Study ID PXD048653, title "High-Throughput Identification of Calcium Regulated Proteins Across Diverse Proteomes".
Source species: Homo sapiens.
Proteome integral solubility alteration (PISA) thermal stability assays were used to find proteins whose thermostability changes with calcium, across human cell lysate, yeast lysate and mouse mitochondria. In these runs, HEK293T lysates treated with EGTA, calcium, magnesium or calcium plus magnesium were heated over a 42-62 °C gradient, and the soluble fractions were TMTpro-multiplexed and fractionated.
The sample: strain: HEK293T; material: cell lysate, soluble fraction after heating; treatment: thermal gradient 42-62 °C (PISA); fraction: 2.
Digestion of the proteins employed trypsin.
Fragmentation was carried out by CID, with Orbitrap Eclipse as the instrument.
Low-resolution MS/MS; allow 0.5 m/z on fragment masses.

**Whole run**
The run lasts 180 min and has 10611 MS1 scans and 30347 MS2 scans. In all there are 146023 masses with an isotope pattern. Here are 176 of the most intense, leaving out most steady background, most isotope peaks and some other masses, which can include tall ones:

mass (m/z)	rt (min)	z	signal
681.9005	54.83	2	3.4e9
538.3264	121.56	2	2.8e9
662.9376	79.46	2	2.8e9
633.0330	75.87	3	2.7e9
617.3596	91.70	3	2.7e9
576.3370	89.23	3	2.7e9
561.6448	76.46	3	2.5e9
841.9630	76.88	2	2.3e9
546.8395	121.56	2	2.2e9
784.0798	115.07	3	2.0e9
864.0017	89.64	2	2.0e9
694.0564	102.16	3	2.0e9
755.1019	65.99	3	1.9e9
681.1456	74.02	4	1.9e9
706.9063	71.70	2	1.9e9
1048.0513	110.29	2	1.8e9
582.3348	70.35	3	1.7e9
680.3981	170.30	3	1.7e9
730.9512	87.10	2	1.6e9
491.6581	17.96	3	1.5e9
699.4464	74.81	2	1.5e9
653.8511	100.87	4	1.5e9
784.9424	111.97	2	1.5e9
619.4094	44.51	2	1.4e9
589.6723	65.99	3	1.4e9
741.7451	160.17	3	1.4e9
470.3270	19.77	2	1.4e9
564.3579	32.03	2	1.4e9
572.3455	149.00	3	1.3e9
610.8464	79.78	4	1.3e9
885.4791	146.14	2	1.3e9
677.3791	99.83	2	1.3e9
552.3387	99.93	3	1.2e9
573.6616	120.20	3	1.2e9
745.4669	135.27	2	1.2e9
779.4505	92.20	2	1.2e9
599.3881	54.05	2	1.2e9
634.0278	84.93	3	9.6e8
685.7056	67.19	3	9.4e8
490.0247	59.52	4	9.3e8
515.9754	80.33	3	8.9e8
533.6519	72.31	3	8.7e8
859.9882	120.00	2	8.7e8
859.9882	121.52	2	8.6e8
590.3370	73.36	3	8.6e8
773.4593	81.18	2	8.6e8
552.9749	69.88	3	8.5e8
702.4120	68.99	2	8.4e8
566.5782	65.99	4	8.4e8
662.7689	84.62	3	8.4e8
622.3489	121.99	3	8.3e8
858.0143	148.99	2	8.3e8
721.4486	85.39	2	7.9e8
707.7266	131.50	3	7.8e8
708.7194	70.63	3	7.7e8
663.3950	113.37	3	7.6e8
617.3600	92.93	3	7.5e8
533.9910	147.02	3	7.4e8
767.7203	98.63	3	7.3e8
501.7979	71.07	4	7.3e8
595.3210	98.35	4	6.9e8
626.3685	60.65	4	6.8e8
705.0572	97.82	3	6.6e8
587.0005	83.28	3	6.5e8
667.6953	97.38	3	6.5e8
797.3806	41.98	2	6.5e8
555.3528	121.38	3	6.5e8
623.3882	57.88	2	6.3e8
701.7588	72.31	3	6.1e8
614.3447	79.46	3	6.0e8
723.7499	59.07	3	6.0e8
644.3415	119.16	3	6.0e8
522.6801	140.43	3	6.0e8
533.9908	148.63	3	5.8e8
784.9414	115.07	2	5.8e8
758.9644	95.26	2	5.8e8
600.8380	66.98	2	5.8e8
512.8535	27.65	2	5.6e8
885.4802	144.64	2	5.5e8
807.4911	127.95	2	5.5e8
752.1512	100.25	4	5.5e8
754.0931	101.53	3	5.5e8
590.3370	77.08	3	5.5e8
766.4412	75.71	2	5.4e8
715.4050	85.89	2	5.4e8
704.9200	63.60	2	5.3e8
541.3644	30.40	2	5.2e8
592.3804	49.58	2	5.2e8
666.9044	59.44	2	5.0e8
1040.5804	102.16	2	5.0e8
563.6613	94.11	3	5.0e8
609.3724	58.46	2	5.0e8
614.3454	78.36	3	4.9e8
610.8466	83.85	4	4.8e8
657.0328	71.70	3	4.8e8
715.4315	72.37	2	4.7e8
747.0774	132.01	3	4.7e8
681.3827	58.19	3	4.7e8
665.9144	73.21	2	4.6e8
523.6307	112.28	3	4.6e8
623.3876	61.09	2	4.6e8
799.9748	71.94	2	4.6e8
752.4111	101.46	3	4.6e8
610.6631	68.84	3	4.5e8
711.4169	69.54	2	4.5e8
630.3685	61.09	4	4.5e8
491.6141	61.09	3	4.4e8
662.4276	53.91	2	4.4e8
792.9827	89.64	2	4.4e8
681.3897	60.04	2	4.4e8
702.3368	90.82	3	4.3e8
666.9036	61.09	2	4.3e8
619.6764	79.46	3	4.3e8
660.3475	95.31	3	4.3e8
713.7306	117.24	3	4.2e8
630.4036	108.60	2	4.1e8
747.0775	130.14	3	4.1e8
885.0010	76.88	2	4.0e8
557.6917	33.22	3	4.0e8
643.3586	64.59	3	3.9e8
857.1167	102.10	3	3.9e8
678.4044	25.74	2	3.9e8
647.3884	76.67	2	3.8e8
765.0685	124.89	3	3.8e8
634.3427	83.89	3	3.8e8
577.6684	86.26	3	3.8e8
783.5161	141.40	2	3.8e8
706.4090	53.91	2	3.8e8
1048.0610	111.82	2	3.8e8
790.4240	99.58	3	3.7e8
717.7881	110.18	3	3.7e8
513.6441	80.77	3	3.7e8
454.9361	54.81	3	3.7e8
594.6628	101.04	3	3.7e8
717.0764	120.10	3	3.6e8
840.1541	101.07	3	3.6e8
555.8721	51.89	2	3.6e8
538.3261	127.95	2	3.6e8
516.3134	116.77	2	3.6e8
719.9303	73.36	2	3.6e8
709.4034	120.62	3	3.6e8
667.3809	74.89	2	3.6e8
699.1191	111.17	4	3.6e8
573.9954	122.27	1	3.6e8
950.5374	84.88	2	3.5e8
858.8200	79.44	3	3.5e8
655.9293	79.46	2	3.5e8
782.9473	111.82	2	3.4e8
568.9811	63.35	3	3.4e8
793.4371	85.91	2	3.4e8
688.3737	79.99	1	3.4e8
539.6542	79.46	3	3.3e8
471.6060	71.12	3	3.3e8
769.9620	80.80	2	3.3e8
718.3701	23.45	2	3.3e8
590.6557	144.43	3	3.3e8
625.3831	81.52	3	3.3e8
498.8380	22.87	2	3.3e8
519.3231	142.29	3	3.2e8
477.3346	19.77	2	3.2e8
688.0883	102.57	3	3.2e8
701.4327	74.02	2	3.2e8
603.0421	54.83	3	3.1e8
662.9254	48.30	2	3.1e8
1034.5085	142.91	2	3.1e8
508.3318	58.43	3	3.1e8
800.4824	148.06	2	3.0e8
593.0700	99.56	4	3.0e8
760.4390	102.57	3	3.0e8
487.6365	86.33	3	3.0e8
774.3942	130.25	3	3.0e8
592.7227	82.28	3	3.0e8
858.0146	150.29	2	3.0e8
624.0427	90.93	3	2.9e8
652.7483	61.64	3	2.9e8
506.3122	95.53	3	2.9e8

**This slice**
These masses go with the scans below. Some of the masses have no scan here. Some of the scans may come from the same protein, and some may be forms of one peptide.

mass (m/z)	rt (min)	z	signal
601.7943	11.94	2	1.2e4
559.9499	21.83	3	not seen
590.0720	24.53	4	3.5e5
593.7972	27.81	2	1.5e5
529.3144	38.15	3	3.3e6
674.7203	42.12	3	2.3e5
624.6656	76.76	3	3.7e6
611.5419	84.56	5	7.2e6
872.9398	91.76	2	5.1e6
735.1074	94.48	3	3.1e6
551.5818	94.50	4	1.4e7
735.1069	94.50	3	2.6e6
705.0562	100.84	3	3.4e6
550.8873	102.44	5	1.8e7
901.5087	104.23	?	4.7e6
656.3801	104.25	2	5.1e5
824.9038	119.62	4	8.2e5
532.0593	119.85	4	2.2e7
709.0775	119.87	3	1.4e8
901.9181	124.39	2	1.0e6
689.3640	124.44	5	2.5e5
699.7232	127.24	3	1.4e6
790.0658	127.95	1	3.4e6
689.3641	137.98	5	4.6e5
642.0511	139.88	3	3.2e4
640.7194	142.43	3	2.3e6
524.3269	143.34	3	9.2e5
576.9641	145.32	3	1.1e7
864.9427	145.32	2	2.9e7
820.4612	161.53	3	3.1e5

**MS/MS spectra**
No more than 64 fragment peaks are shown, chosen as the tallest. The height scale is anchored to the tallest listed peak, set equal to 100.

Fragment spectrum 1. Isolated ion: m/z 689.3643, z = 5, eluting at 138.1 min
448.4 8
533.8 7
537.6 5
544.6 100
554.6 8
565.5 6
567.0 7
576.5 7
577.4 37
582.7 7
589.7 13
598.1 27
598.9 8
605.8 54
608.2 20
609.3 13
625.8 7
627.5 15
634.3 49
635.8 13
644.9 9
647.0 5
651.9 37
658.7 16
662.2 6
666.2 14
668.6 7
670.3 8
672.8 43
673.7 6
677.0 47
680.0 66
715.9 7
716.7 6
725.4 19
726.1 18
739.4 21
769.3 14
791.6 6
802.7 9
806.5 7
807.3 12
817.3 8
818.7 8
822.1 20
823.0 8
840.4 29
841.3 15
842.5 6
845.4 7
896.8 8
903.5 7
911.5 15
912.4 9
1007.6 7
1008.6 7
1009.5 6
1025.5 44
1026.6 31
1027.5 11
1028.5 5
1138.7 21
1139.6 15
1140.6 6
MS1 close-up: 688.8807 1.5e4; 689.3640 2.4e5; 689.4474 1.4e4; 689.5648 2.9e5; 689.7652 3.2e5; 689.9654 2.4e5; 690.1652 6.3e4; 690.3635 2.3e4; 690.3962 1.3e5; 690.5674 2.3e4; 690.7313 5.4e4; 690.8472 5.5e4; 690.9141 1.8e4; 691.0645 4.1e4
Rank 1: [TMTpro]-K[TMTpro]MM[Oxidation]DK[TMTpro]VEFVHMLNATMC[Carbamidomethyl]ATTR, probability 35% or [TMTpro]-K[TMTpro]M[Oxidation]MDK[TMTpro]VEFVHMLNATMC[Carbamidomethyl]ATTR, probability 30% or [TMTpro]-K[TMTpro]MMDK[TMTpro]VEFVHM[Oxidation]LNATMC[Carbamidomethyl]ATTR, probability 30%
From: Serine--tRNA ligase, cytoplasmic (SARS1, P49591)
Fragment assignments (first sequence): 448.4 (y4), 608.2 (y5 +C[Carbamidomethyl]), 739.4 (y6 +M), 840.4 (y7 +T), 911.5 (y8 +A), 1025.5 (y9 +N), 1138.7 (y10 +L), 841.3 (y7 iso1), 912.4 (y8 iso1), 1026.6 (y9 iso1), 1139.6 (y10 iso1)

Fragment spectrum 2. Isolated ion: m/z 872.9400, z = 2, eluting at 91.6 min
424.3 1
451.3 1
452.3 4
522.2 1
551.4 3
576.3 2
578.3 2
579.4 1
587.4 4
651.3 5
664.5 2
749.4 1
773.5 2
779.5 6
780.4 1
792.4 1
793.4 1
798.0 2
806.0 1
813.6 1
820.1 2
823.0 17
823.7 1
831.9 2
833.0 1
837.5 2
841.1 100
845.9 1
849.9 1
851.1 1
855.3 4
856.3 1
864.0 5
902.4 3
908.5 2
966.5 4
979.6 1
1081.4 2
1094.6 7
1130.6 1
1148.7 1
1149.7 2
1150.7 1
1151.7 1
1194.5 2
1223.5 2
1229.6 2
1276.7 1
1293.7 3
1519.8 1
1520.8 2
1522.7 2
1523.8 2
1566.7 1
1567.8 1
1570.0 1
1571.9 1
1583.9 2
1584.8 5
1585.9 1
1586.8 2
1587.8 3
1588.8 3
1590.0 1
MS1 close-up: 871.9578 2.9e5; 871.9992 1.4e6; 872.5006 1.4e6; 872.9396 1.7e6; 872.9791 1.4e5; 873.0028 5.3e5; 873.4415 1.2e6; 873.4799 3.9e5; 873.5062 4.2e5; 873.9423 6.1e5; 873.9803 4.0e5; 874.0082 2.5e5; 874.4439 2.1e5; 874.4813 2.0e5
Rank 1: [TMTpro]-FVLDEADEM[Oxidation]LSR, probability 99%
From: Eukaryotic initiation factor 4A-I (EIF4A1, P60842) (or a close relative)
Fragment assignments: 651.3 (y5), 837.5 (y7 +AD), 966.5 (y8 +E), 1293.7 (y11 +VLD), 452.3 (b1 +[TMTpro]-F), 551.4 (b2 +V), 664.5 (b3 +L), 779.5 (b4 +D), 1094.6 (b7 +EAD), 864.0 (precursor-H2O++), 780.4 (b4 iso1)

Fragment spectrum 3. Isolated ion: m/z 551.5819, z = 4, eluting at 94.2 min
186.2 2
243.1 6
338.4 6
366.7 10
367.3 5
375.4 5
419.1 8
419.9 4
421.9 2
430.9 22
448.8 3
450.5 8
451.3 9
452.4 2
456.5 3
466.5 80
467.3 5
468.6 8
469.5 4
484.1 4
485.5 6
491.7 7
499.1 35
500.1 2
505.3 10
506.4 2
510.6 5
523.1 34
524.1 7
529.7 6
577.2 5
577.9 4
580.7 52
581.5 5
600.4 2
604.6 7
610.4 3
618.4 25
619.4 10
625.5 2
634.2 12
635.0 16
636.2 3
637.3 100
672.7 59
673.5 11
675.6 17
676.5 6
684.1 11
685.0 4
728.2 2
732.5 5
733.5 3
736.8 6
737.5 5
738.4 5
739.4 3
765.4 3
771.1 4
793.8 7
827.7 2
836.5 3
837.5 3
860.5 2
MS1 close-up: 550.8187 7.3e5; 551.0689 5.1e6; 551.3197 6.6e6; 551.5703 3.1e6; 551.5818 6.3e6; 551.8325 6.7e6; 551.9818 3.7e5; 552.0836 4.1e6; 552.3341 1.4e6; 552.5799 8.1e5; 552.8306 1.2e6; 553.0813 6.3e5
Rank 1: [TMTpro]-EALGGQALYPHVLVK[TMTpro], probability 99%
From: Heterogeneous nuclear ribonucleoprotein U-like protein 1 (HNRNPUL1, Q9BUJ2)
Fragment assignments: 451.3 (y1 +K[TMTpro]), 450.5 (y5++), 499.1 (y6++ +P), 580.7 (y7++ +Y), 637.3 (y8++ +L), 672.7 (y9++ +A), 505.3 (b2 +[TMTpro]-EA), 618.4 (b3 +L), 675.6 (b4 +G), 732.5 (b5 +G), 366.7 (b5++), 860.5 (b6 +Q), 430.9 (b6++), 466.5 (b7++ +A), 523.1 (b8++ +L), 600.4 (b3-H2O), 452.4 (y1 iso1), 506.4 (b2 iso1), 619.4 (b3 iso1), 676.5 (b4 iso1), 733.5 (b5 iso1)

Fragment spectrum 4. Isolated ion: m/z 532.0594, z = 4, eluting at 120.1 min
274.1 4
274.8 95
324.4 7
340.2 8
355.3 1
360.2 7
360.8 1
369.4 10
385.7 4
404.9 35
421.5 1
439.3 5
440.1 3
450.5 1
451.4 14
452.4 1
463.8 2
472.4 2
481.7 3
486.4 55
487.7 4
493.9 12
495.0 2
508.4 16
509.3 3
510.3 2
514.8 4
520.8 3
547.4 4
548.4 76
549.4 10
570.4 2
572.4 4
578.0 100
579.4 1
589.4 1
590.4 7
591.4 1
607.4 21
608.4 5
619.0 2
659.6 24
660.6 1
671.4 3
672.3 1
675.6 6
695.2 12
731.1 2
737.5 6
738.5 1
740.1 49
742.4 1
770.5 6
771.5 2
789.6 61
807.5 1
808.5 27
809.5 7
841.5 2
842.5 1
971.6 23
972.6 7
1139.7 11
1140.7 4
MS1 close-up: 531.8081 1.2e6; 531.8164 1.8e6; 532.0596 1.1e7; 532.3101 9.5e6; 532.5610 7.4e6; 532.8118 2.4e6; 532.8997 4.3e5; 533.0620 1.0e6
Rank 1: [TMTpro]-PSTFAYPAPLEVPK[TMTpro], probability 99%
From: 26S proteasome non-ATPase regulatory subunit 1 (PSMD1, Q99460)
Fragment assignments: 451.4 (y1 +K[TMTpro]), 548.4 (y2 +P), 274.8 (y2++), 324.4 (y3++ +V), 493.9 (y6++ +PLE), 578.0 (y8++ +PA), 659.6 (y9++ +Y), 695.2 (y10++ +A), 590.4 (b3 +[TMTpro]-PST), 737.5 (b4 +F), 369.4 (b4++), 808.5 (b5 +A), 404.9 (b5++), 971.6 (b6 +Y), 486.4 (b6++), 1139.7 (b8 +PA), 570.4 (b8++), 675.6 (b10++ +PL), 740.1 (b11++ +E), 789.6 (b12++ +V), 572.4 (b3-H2O), 452.4 (y1 iso1), 549.4 (y2 iso1), 591.4 (b3 iso1), 738.5 (b4 iso1), 809.5 (b5 iso1), 972.6 (b6 iso1), 1140.7 (b8 iso1)

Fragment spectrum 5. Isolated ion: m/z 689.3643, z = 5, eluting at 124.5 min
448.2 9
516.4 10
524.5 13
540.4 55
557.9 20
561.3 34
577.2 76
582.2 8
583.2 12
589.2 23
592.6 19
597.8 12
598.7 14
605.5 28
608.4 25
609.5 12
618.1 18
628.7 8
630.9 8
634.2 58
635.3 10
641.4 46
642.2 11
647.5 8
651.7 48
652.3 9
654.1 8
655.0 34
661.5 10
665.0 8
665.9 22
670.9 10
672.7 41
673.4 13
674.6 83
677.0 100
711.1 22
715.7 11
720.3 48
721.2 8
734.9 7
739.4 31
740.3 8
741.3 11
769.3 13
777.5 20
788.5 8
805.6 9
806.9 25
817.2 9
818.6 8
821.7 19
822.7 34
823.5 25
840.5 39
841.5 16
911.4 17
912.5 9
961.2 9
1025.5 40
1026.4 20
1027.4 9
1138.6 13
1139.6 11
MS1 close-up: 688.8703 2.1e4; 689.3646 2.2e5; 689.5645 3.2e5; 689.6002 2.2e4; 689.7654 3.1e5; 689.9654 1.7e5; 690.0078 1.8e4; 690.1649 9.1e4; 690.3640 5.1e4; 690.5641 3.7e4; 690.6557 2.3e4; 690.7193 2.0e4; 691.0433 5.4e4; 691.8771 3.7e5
Rank 1: [TMTpro]-K[TMTpro]MMDK[TMTpro]VEFVHM[Oxidation]LNATMC[Carbamidomethyl]ATTR, probability 95%
From: Serine--tRNA ligase, cytoplasmic (SARS1, P49591)
Fragment assignments: 448.2 (y4), 608.4 (y5 +C[Carbamidomethyl]), 739.4 (y6 +M), 840.5 (y7 +T), 911.4 (y8 +A), 1025.5 (y9 +N), 1138.6 (y10 +L), 557.9 (b4++), 720.3 (b10+++), 823.5 (y7-NH3 or b6++), 609.5 (y5 iso1), 740.3 (y6 iso1), 841.5 (y7 iso1), 912.5 (y8 iso1), 1026.4 (y9 iso1), 1139.6 (y10 iso1)

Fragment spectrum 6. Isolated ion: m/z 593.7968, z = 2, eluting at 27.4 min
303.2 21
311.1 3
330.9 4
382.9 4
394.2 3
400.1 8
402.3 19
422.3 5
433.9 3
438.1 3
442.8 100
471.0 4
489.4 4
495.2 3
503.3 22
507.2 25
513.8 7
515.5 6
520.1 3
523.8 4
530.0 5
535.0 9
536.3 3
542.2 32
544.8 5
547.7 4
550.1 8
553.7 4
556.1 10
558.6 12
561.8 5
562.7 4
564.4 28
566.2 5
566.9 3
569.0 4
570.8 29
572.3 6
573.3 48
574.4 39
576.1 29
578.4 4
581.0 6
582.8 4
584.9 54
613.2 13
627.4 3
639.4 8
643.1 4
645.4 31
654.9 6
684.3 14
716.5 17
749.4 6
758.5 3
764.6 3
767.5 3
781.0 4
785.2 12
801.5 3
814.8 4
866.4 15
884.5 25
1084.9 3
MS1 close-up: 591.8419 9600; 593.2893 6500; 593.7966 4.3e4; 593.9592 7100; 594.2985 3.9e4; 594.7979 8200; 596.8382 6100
Rank 1: [Acetyl]-MEPAAAATVQR, probability 99%
From: PH domain leucine-rich repeat-containing protein phosphatase 1 (PHLPP1, O60346)
Fragment assignments: 402.3 (y3 +VQR), 503.3 (y4 +T), 574.4 (y5 +A), 645.4 (y6 +A), 716.5 (y7 +A), 394.2 (y8++ +A), 442.8 (y9++ +P), 507.2 (y10++ +E), 400.1 (b3 +[Acetyl]-MEP), 542.2 (b5 +AA), 613.2 (b6 +A), 684.3 (b7 +A), 785.2 (b8 +T), 627.4 (y6-H2O), 866.4 (b9-H2O), 303.2 (y2 or b2), 884.5 (y9 or b9), 584.9 (precursor-H2O++)

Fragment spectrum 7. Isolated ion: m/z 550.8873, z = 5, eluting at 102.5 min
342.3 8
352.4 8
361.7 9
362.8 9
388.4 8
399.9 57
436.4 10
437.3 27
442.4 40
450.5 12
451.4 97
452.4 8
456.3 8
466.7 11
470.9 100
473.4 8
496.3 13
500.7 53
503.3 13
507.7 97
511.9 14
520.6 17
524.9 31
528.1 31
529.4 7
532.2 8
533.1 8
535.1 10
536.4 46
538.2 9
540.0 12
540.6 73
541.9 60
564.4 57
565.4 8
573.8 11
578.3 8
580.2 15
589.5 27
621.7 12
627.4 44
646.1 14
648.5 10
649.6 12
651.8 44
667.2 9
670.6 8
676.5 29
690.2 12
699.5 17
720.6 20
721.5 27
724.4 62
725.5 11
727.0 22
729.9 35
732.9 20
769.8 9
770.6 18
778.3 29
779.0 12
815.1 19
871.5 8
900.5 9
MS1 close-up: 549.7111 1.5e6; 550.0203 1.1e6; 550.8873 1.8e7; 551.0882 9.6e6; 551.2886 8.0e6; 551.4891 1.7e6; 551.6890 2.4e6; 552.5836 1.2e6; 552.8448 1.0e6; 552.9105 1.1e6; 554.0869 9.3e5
Rank 1: [TMTpro]-HLQDFHLNGFDHNFC[Carbamidomethyl]LK[TMTpro], probability 99%
From: Galactose mutarotase (GALM, Q96C23)
Fragment assignments: 451.4 (y1 +K[TMTpro]), 564.4 (y2 +L), 724.4 (y3 +C[Carbamidomethyl]), 871.5 (y4 +F), 721.5 (y9++), 778.3 (y10++ +N), 651.8 (y13+++ +FHL), 442.4 (b1 +[TMTpro]-H), 342.3 (b3++ +LQ), 399.9 (b4++ +D), 473.4 (b5++ +F), 541.9 (b6++ +H), 815.1 (b11++), 627.4 (b13+++ +HN), 729.9 (b15+++ +FC[Carbamidomethyl]), 452.4 (y1 iso1), 565.4 (y2 iso1), 725.5 (y3 iso1)

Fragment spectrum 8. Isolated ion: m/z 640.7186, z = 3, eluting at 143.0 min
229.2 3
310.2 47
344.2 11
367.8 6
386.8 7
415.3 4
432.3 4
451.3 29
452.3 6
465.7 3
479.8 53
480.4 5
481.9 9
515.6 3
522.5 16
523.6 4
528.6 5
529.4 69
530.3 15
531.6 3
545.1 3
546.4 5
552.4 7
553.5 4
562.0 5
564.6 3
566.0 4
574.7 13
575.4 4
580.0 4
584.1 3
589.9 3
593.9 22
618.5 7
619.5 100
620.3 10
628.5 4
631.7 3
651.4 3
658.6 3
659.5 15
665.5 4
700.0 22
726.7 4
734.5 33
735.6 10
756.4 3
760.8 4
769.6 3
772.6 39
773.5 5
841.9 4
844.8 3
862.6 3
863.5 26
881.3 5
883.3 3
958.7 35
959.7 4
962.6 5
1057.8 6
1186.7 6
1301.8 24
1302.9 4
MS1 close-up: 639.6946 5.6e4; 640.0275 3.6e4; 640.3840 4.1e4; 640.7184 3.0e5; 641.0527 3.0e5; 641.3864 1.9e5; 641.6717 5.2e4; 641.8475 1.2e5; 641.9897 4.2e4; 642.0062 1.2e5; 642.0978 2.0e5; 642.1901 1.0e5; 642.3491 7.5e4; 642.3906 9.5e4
Rank 1: [TMTpro]-QIILWVEDPAK[TMTpro], probability 99%
From: Probable ATP-dependent RNA helicase DDX59 (DDX59, Q5T1V6)
Fragment assignments: 451.3 (y1 +K[TMTpro]), 522.5 (y2 +A), 619.5 (y3 +P), 310.2 (y3++), 734.5 (y4 +D), 367.8 (y4++), 863.5 (y5 +E), 432.3 (y5++), 962.6 (y6 +V), 481.9 (y6++), 574.7 (y7++ +W), 546.4 (b2 +[TMTpro]-QI), 659.5 (b3 +I), 772.6 (b4 +L), 958.7 (b5 +W), 479.8 (b5++), 1057.8 (b6 +V), 529.4 (b6++), 1186.7 (b7 +E), 593.9 (b7++), 1301.8 (b8 +D), 651.4 (b8++), 700.0 (b9++ +P), 452.3 (y1 iso1), 523.6 (y2 iso1), 620.3 (y3 iso1), 773.5 (b4 iso1), 959.7 (b5 iso1), 1302.9 (b8 iso1)

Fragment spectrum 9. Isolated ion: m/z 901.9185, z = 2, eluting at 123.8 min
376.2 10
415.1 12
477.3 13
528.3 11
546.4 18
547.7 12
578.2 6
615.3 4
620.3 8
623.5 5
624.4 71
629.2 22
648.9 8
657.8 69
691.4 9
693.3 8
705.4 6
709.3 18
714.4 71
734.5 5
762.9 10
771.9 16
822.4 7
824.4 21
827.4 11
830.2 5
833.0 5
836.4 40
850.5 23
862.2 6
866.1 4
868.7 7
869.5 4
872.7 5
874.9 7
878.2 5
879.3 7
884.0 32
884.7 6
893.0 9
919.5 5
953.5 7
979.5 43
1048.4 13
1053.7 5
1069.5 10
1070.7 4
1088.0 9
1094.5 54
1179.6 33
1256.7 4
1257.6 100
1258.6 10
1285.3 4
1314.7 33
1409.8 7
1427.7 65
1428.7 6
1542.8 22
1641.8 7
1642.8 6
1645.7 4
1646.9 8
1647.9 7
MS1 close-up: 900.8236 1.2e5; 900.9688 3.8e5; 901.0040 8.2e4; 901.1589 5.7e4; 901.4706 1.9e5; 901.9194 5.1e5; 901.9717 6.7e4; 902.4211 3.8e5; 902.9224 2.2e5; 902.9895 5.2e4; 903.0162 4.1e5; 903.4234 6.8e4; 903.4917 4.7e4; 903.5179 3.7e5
Rank 1: [TMTpro]-GDFPEEDYGLDEI, probability 99%
From: Tubulin-folding cofactor B (TBCB, Q99426)
Fragment assignments: 376.2 (y3 +DEI), 546.4 (y5 +GL), 709.3 (y6 +Y), 824.4 (y7 +D), 953.5 (y8 +E), 1179.6 (y10 +PE), 477.3 (b2 +[TMTpro]-GD), 624.4 (b3 +F), 850.5 (b5 +PE), 979.5 (b6 +E), 1094.5 (b7 +D), 1257.6 (b8 +Y), 1314.7 (b9 +G), 1427.7 (b10 +L), 1542.8 (b11 +D), 528.3 (y5-H2O), 691.4 (y6-H2O), 1409.8 (b10-H2O), 893.0 (precursor-H2O++), 1258.6 (b8 iso1), 1428.7 (b10 iso1)

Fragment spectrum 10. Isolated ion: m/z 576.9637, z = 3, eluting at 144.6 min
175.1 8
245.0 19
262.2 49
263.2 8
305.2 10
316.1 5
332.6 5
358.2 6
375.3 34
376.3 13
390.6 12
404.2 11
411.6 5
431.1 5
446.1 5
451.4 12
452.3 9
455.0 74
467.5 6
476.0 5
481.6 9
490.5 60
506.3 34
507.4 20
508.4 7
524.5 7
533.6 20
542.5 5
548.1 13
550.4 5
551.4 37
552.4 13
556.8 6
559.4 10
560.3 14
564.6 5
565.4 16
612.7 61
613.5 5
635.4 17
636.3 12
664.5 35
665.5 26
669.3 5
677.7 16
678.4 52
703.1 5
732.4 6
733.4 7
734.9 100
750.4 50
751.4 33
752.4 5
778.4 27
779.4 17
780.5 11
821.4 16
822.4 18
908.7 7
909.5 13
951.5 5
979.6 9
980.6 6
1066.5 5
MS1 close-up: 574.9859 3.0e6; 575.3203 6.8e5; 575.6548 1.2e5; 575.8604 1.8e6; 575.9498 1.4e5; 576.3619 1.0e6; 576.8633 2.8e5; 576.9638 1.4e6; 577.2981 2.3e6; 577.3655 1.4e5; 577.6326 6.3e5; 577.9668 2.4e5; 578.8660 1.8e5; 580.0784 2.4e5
Compared with scan 2, this peptide measures about 16.00 Da lighter. Shared peaks include that scan's b2 and b3. Moved by the same mass: scan 2's y5 to 635.4, y7 to 821.4.
Rank 1: [TMTpro]-FVLDEADEMLSR, probability 99%
From: Eukaryotic initiation factor 4A-I (EIF4A1, P60842) (or a close relative)
Fragment assignments: 175.1 (y1 +R), 262.2 (y2 +S), 375.3 (y3 +L), 506.3 (y4 +M), 635.4 (y5 +E), 750.4 (y6 +D), 821.4 (y7 +A), 476.0 (y8++ +E), 533.6 (y9++ +D), 551.4 (b2 +[TMTpro]-FV), 664.5 (b3 +L), 908.7 (b5 +DE), 455.0 (b5++), 979.6 (b6 +A), 490.5 (b6++), 548.1 (b7++ +D), 612.7 (b8++ +E), 677.7 (b9++ +M), 778.4 (b11++ +LS), 358.2 (y3-NH3), 732.4 (y6-H2O), 733.4 (y6-NH3), 552.4 (b2 iso1), 980.6 (b6 iso1)

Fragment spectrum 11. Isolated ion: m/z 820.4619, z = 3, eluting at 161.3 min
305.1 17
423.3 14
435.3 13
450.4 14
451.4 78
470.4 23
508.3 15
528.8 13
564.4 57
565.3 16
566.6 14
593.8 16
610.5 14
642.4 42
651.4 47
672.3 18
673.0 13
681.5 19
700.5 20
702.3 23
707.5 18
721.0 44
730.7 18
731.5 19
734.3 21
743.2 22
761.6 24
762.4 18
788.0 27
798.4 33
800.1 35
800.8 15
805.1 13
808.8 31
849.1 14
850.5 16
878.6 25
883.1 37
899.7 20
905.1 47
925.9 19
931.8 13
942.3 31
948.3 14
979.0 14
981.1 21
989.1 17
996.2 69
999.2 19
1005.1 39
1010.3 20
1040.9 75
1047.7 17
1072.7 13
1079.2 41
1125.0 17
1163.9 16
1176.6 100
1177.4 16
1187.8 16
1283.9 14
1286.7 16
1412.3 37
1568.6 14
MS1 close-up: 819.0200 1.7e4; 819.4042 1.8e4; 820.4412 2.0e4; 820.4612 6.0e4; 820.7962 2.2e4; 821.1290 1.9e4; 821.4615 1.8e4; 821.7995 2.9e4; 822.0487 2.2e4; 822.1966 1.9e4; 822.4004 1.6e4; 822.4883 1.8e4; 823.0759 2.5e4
Rank 1: [TMTpro]-TILESNDVPGMLAYSLK[TMTpro], probability 90%
From: 26S proteasome non-ATPase regulatory subunit 1 (PSMD1, Q99460)
Fragment assignments: 451.4 (y1 +K[TMTpro]), 564.4 (y2 +L), 651.4 (y3 +S), 593.8 (y8++), 1283.9 (y9 +P), 642.4 (y9++), 761.6 (b4), 1176.6 (b8), 731.5 (b11++ +PGM), 788.0 (b12++ +L), 905.1 (b14++ +AY), 1005.1 (b16++ +SL), 996.2 (b16-H2O++), 565.3 (y2 iso1)

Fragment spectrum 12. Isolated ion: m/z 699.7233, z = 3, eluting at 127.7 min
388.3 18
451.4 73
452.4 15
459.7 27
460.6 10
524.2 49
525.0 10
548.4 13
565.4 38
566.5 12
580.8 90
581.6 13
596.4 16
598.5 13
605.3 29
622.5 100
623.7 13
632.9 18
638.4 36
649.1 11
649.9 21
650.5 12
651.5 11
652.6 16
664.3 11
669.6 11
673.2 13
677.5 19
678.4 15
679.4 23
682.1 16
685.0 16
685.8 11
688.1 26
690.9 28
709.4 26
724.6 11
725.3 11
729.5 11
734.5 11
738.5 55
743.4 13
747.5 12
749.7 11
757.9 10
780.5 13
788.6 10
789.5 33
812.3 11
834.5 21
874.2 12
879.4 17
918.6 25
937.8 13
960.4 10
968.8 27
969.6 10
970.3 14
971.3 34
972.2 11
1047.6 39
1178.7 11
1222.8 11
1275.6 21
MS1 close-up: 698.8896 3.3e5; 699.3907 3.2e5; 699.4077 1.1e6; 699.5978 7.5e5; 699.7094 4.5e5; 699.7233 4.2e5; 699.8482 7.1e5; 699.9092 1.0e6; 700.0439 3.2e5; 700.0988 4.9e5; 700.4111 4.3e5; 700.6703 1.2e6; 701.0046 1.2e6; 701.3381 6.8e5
Rank 1: [TMTpro]-LEELEEIDLSGNK[TMTpro], probability 99%
From: PH domain leucine-rich repeat-containing protein phosphatase 1 (PHLPP1, O60346)
Fragment assignments: 451.4 (y1 +K[TMTpro]), 565.4 (y2 +N), 622.5 (y3 +G), 709.4 (y4 +S), 789.5 (b4), 918.6 (b5 +E), 1047.6 (b6 +E), 524.2 (b6++), 580.8 (b7++ +I), 1275.6 (b8 +D), 638.4 (b8++), 738.5 (b10++ +LS), 548.4 (y2-NH3), 729.5 (b10-H2O++), 452.4 (y1 iso1), 566.5 (y2 iso1), 623.7 (y3 iso1)

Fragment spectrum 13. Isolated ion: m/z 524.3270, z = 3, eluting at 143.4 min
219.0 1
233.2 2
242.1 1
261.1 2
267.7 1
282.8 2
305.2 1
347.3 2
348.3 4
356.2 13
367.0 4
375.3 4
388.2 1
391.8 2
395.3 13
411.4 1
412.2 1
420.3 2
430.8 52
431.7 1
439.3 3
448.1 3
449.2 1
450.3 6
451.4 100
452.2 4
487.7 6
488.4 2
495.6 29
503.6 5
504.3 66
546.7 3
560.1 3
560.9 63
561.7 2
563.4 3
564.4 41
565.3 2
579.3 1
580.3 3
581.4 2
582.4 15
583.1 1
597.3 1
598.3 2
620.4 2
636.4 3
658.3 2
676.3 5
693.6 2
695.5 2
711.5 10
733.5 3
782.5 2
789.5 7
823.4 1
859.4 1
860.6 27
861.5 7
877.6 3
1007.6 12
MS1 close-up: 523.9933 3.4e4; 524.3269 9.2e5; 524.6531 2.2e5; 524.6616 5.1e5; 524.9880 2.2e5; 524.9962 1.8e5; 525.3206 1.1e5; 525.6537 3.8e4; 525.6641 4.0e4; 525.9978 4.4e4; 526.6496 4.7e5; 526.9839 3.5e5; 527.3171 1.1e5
Rank 1: [TMTpro]-EEILAFIK[TMTpro], probability 99%
From: Geranylgeranyl transferase type-2 subunit beta (RABGGTB, P53611)
Fragment assignments: 451.4 (y1 +K[TMTpro]), 564.4 (y2 +I), 282.8 (y2++), 711.5 (y3 +F), 356.2 (y3++), 782.5 (y4 +A), 391.8 (y4++), 563.4 (b2 +[TMTpro]-EE), 676.3 (b3 +I), 789.5 (b4 +L), 395.3 (b4++), 860.6 (b5 +A), 430.8 (b5++), 1007.6 (b6 +F), 504.3 (b6++), 560.9 (b7++ +I), 452.2 (y1 iso1), 565.3 (y2 iso1), 861.5 (b5 iso1)

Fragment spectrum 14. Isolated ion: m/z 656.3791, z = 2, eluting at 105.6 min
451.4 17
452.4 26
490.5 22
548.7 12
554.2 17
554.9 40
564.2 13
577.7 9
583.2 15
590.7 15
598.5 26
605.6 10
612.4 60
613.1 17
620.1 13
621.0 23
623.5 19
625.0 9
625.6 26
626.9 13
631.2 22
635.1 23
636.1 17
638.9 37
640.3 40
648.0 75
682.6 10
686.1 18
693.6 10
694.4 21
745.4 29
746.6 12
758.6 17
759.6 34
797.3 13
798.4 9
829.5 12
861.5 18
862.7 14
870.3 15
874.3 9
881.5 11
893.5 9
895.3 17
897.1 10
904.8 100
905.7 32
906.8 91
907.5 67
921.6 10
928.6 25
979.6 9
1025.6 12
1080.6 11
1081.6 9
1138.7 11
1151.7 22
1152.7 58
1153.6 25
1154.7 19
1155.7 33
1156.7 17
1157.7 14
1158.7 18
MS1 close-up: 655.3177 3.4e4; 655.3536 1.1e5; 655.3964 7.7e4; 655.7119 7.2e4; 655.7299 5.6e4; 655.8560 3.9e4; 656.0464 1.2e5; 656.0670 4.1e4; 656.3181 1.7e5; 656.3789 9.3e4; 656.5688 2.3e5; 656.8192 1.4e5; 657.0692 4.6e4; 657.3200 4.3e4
Rank 1: no confident match

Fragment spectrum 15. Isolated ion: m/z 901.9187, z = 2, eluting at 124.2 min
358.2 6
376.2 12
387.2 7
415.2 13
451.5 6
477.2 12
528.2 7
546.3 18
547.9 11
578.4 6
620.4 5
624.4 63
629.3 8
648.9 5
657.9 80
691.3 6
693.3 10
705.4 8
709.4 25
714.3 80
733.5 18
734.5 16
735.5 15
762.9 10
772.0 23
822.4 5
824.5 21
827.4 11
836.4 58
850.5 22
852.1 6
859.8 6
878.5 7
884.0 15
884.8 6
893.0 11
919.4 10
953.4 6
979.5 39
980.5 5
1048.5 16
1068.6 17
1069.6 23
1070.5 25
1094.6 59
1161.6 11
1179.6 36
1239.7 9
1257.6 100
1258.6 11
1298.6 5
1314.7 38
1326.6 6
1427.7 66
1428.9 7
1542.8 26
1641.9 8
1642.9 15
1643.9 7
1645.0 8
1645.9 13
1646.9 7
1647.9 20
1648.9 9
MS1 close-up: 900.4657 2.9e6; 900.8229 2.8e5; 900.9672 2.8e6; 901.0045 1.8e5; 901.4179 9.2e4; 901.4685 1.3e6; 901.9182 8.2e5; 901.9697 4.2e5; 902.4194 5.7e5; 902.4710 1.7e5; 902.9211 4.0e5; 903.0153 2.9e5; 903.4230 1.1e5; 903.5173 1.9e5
The same precursor as scan 9 and at about the same time. Shared peaks include that scan's b10, b11, y3, y5, y6, y7, y8 and y10.
Rank 1: [TMTpro]-GDFPEEDYGLDEI, probability 99%
From: Tubulin-folding cofactor B (TBCB, Q99426)
Fragment assignments: 376.2 (y3 +DEI), 546.3 (y5 +GL), 709.4 (y6 +Y), 824.5 (y7 +D), 953.4 (y8 +E), 1179.6 (y10 +PE), 1326.6 (y11 +F), 477.2 (b2 +[TMTpro]-GD), 624.4 (b3 +F), 850.5 (b5 +PE), 979.5 (b6 +E), 1094.6 (b7 +D), 1257.6 (b8 +Y), 1314.7 (b9 +G), 1427.7 (b10 +L), 1542.8 (b11 +D), 358.2 (y3-H2O), 528.2 (y5-H2O), 691.3 (y6-H2O), 1161.6 (y10-H2O), 1239.7 (b8-H2O), 822.4 (a5), 893.0 (precursor-H2O++), 980.5 (b6 iso1), 1258.6 (b8 iso1), 1428.9 (b10 iso1)

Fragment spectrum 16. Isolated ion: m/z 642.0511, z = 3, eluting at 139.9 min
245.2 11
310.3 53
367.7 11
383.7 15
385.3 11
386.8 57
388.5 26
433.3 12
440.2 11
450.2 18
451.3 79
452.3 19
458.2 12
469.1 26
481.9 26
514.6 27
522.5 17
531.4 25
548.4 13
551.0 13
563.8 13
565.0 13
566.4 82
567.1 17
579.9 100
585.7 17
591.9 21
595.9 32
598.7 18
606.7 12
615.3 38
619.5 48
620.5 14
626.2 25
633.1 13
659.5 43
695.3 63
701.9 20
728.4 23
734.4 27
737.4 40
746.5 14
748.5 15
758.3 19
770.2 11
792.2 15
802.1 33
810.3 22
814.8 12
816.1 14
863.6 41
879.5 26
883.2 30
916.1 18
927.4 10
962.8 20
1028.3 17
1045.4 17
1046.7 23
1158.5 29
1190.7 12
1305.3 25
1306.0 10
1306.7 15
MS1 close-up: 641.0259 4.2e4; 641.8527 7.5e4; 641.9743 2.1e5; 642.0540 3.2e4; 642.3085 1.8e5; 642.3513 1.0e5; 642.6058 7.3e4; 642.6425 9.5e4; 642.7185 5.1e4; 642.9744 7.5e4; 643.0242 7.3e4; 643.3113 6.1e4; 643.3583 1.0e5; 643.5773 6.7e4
Against scan 8, the neutral mass is about 4.00 Da heavier. The peaks in common include scan 8's b3, y1, y3, y3++, y4, y4++ and y5. Shifted by that mass, divided by the ion's charge: that scan's b6++ to 531.4, b7 to 1190.7, b7++ to 595.9, b9++ to 701.9.
Rank 1: [TMTpro]-QIILW[Trp->Kynurenin]VEDPAK[TMTpro], probability 90%
From: Probable ATP-dependent RNA helicase DDX59 (DDX59, Q5T1V6)
Fragment assignments: 451.3 (y1 +K[TMTpro]), 619.5 (y3 +PA), 310.3 (y3++), 734.4 (y4 +D), 367.7 (y4++), 863.6 (y5 +E), 746.5 (y10++), 433.3 (b1 +[TMTpro]-Q), 659.5 (b3 +II), 386.8 (b4++ +L), 531.4 (b6++ +W[Trp->Kynurenin]V), 1190.7 (b7 +E), 595.9 (b7++), 701.9 (b9++ +DP), 737.4 (b10++ +A), 728.4 (b10-H2O++), 481.9 (y6++ or b5++), 522.5 (y2 or b6-H2O++), 962.8 (b5 or y6), 452.3 (y1 iso1), 620.5 (y3 iso1)

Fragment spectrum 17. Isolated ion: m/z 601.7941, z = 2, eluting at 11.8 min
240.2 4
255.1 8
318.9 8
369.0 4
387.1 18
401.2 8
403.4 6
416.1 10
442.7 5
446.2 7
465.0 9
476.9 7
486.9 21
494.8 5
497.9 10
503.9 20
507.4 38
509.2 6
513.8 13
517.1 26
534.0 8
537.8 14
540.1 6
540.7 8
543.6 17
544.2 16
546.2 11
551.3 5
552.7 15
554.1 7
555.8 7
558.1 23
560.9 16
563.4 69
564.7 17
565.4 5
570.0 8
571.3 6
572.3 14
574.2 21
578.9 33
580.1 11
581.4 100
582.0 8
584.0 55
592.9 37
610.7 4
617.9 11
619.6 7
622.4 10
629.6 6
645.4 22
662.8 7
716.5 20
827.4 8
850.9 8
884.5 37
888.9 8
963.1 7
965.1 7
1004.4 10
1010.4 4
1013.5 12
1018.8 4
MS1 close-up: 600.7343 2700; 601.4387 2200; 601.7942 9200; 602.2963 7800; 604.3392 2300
Compared with scan 6, the neutral mass is about 15.99 Da heavier. Recurring here: scan 6's y5, y6, y7, y9++ and y10++. Moved by the same mass: scan 6's b3 to 416.1, b5 to 558.1.
Rank 1: [Acetyl]-M[Oxidation]EPAAAATVQR, probability 95%
From: PH domain leucine-rich repeat-containing protein phosphatase 1 (PHLPP1, O60346)
Fragment assignments: 574.2 (y5), 645.4 (y6 +A), 716.5 (y7 +A), 884.5 (y9 +PA), 442.7 (y9++), 1013.5 (y10 +E), 507.4 (y10++), 318.9 (b2 +[Acetyl]-M[Oxidation]E), 416.1 (b3 +P), 558.1 (b5 +AA), 540.1 (b5-H2O), 1010.4 (b10-H2O), 592.9 (precursor-H2O++)

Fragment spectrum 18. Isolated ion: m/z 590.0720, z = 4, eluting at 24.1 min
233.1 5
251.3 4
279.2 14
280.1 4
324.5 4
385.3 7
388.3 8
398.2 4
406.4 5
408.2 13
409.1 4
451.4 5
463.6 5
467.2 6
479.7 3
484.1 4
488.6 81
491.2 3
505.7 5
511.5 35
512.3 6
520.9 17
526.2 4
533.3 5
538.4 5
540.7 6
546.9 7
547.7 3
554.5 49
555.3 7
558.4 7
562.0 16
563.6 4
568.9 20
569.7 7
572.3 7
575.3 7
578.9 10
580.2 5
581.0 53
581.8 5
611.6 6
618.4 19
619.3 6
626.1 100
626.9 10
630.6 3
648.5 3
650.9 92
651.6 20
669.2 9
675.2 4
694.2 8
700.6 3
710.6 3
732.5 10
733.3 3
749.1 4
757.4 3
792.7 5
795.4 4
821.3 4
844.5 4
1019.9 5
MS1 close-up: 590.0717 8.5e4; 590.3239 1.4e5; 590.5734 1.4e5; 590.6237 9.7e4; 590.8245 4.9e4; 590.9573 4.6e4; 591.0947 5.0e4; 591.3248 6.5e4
Rank 1: YDEPLGK[TMTpro]NDGSVNGK[TMTpro]R, probability 99%
From: Tubulin-folding cofactor B (TBCB, Q99426)
Fragment assignments: 511.5 (y7++), 568.9 (y8++ +D), 626.1 (y9++ +N), 562.0 (y10+++ +K[TMTpro]), 581.0 (y11+++ +G), 650.9 (y13+++ +PL), 694.2 (y14+++ +E), 279.2 (b2 +YD), 408.2 (b3 +E), 618.4 (b5 +PL), 554.5 (b7++ +GK[TMTpro]), 611.6 (b8++ +N), 669.2 (b9++ +D), 409.1 (b3 iso1), 619.3 (b5 iso1)

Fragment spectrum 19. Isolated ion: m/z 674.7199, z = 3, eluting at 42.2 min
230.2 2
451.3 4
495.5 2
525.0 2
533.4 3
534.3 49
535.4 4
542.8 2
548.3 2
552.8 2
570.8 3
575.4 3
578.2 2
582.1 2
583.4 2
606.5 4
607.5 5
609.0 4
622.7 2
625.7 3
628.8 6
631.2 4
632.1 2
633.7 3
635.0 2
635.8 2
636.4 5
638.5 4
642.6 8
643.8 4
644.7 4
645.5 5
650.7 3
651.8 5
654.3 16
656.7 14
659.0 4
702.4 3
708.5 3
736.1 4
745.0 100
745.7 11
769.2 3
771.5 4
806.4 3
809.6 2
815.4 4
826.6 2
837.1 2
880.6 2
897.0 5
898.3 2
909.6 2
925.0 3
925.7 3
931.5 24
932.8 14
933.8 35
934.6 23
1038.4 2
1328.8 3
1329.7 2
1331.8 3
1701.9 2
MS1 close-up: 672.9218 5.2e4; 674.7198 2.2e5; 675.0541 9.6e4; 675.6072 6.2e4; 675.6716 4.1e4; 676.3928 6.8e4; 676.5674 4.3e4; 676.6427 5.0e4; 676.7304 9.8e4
Rank 1: [TMTpro]-GGDPALIRETQEK[TMTpro], probability 99%
From: Serine--tRNA ligase, cytoplasmic (SARS1, P49591)
Fragment assignments: 451.3 (y1 +K[TMTpro]), 708.5 (y3 +QE), 809.6 (y4 +T), 745.0 (y10++), 534.3 (b3 +[TMTpro]-GGD), 631.2 (b4 +P), 702.4 (b5 +A), 815.4 (b6 +L), 542.8 (b8++ +IR), 607.5 (b9++ +E), 535.4 (b3 iso1)

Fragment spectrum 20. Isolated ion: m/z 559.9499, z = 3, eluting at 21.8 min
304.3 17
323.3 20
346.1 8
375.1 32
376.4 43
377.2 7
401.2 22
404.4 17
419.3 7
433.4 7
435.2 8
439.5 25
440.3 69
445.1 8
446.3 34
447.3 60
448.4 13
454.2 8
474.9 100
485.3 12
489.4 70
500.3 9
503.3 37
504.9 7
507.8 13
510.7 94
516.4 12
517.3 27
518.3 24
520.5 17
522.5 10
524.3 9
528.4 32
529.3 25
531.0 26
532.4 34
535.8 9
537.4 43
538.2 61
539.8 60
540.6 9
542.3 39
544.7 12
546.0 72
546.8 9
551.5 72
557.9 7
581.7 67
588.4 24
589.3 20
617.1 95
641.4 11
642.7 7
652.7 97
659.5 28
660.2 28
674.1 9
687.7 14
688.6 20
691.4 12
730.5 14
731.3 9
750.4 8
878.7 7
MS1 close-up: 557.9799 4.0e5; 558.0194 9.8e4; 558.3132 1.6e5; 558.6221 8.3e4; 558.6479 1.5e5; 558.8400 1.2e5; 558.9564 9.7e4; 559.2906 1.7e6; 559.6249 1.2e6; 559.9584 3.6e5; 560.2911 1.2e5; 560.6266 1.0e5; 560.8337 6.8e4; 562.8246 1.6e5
Rank 1: [TMTpro]-EEAGGEAAAAAAAER, probability 90%
From: AT-rich interactive domain-containing protein 1A (ARID1A, O14497)
Fragment assignments: 304.3 (y2 +ER), 375.1 (y3 +A), 446.3 (y4 +A), 517.3 (y5 +A), 588.4 (y6 +A), 659.5 (y7 +A), 401.2 (y9++ +AA), 691.4 (b4), 474.9 (b7++ +GEA), 510.7 (b8++ +A), 546.0 (b9++ +A), 581.7 (b10++ +A), 617.1 (b11++ +A), 652.7 (b12++ +A), 500.3 (y5-NH3), 730.5 (y8 or b5-H2O)

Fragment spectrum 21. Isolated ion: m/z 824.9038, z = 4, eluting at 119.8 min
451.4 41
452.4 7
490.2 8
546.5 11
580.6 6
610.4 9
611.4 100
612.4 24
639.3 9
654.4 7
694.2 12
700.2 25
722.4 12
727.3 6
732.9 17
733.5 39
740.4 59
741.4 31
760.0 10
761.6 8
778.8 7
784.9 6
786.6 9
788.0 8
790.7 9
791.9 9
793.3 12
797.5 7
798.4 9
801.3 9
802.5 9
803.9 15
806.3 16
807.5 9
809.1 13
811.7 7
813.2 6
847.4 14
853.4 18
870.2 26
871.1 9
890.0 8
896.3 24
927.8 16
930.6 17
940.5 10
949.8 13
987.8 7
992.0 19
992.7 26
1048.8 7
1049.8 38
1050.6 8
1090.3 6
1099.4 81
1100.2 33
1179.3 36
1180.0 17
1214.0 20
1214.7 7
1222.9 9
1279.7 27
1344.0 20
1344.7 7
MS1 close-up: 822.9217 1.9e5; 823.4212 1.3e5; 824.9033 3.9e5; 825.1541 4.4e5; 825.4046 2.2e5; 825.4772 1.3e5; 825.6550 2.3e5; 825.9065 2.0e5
Rank 1: [TMTpro]-YGEYIC[Carbamidomethyl]DK[TMTpro]TDEDVC[Carbamidomethyl]SLEC[Carbamidomethyl]K[TMTpro], probability 99%
From: Probable ATP-dependent RNA helicase DDX59 (DDX59, Q5T1V6)
Fragment assignments: 451.4 (y1 +K[TMTpro]), 611.4 (y2 +C[Carbamidomethyl]), 740.4 (y3 +E), 853.4 (y4 +L), 940.5 (y5 +S), 654.4 (b3 +[TMTpro]-YGE), 930.6 (b5 +YI), 870.2 (b9++), 927.8 (b10++ +D), 992.0 (b11++ +E), 1049.8 (b12++ +D), 1099.4 (b13++ +V), 1179.3 (b14++ +C[Carbamidomethyl]), 1222.9 (b15++ +S), 1344.0 (b17++ +LE), 1090.3 (b13-H2O++), 722.4 (y9++ or y3-H2O), 452.4 (y1 iso1), 612.4 (y2 iso1), 741.4 (y3 iso1)

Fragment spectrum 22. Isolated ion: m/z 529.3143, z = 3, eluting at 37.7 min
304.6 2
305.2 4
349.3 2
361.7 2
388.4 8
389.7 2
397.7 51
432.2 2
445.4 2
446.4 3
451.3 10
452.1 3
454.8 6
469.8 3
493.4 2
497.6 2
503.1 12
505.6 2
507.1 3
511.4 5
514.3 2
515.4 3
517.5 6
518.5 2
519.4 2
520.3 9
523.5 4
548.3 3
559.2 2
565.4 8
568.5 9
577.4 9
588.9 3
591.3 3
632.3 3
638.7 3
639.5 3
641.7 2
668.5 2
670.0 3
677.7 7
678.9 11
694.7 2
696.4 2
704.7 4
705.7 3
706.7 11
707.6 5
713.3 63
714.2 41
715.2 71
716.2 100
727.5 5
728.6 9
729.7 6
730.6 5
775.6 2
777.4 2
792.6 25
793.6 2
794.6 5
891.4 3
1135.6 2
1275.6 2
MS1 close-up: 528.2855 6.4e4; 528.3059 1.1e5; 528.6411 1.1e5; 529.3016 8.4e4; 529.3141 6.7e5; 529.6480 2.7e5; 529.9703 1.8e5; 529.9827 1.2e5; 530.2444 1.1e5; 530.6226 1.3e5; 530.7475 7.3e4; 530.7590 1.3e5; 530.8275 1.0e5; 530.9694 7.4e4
Rank 1: [TMTpro]-FRADNLNK[TMTpro], probability 99%
From: Serine--tRNA ligase, cytoplasmic (SARS1, P49591)
Fragment assignments: 451.3 (y1 +K[TMTpro]), 565.4 (y2 +N), 792.6 (y4 +NL), 794.6 (b4), 397.7 (b4++), 511.4 (b6++ +NL), 1135.6 (b7 +N), 793.6 (y4 iso1)

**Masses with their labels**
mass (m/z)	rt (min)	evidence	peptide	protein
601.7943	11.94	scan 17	[Acetyl]-M[Oxidation]EPAAAATVQR	PHLPP1
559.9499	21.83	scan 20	[TMTpro]-EEAGGEAAAAAAAER	ARID1A
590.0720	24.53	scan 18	YDEPLGK[TMTpro]NDGSVNGK[TMTpro]R	TBCB
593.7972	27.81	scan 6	[Acetyl]-MEPAAAATVQR	PHLPP1
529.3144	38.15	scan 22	[TMTpro]-FRADNLNK[TMTpro]	SARS1
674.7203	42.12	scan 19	[TMTpro]-GGDPALIRETQEK[TMTpro]	SARS1
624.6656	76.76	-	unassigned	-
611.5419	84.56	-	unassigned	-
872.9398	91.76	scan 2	[TMTpro]-FVLDEADEM[Oxidation]LSR	EIF4A1 (or a close relative)
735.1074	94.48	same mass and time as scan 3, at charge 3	[TMTpro]-EALGGQALYPHVLVK[TMTpro]	HNRNPUL1
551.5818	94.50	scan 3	[TMTpro]-EALGGQALYPHVLVK[TMTpro]	HNRNPUL1
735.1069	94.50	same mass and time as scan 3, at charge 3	[TMTpro]-EALGGQALYPHVLVK[TMTpro]	HNRNPUL1
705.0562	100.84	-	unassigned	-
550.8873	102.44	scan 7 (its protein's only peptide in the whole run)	[TMTpro]-HLQDFHLNGFDHNFC[Carbamidomethyl]LK[TMTpro]	GALM (rests on one peptide)
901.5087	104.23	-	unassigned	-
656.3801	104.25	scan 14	unassigned	-
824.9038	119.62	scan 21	[TMTpro]-YGEYIC[Carbamidomethyl]DK[TMTpro]TDEDVC[Carbamidomethyl]SLEC[Carbamidomethyl]K[TMTpro]	DDX59
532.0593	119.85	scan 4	[TMTpro]-PSTFAYPAPLEVPK[TMTpro]	PSMD1
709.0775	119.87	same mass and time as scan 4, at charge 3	[TMTpro]-PSTFAYPAPLEVPK[TMTpro]	PSMD1
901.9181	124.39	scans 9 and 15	[TMTpro]-GDFPEEDYGLDEI	TBCB
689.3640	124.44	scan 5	[TMTpro]-K[TMTpro]MMDK[TMTpro]VEFVHM[Oxidation]LNATMC[Carbamidomethyl]ATTR	SARS1
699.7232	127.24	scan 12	[TMTpro]-LEELEEIDLSGNK[TMTpro]	PHLPP1
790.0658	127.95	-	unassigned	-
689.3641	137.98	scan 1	[TMTpro]-K[TMTpro]MM[Oxidation]DK[TMTpro]VEFVHMLNATMC[Carbamidomethyl]ATTR (site uncertain)	SARS1
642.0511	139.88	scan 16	[TMTpro]-QIILW[Trp->Kynurenin]VEDPAK[TMTpro]	DDX59
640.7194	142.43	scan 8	[TMTpro]-QIILWVEDPAK[TMTpro]	DDX59
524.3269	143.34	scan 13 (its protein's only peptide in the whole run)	[TMTpro]-EEILAFIK[TMTpro]	RABGGTB (rests on one peptide)
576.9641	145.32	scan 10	[TMTpro]-FVLDEADEMLSR	EIF4A1 (or a close relative)
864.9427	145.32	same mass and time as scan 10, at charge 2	[TMTpro]-FVLDEADEMLSR	EIF4A1 (or a close relative)
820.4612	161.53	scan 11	[TMTpro]-TILESNDVPGMLAYSLK[TMTpro]	PSMD1

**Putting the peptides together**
- Scans 1, 5, 19 and 22: 3 peptides of Serine--tRNA ligase, cytoplasmic (SARS1, P49591). These scans cover residues 13-25, 48-55 and 415-435 of its 514 residues.
- Scans 4 and 11: 2 peptides of 26S proteasome non-ATPase regulatory subunit 1 (PSMD1, Q99460). These scans cover residues 166-182 and 808-821 of its 953 residues.
- Scans 6, 12 and 17: 2 peptides of PH domain leucine-rich repeat-containing protein phosphatase 1 (PHLPP1, O60346). These scans cover residues 1-11 and 1059-1071 of its 1717 residues.
- Scans 8, 16 and 21: 2 peptides of Probable ATP-dependent RNA helicase DDX59 (DDX59, Q5T1V6). These scans cover residues 114-132 and 419-429 of its 619 residues.
- Scans 9, 15 and 18: 2 peptides of Tubulin-folding cofactor B (TBCB, Q99426). These scans cover residues 197-212 and 232-244 of its 244 residues.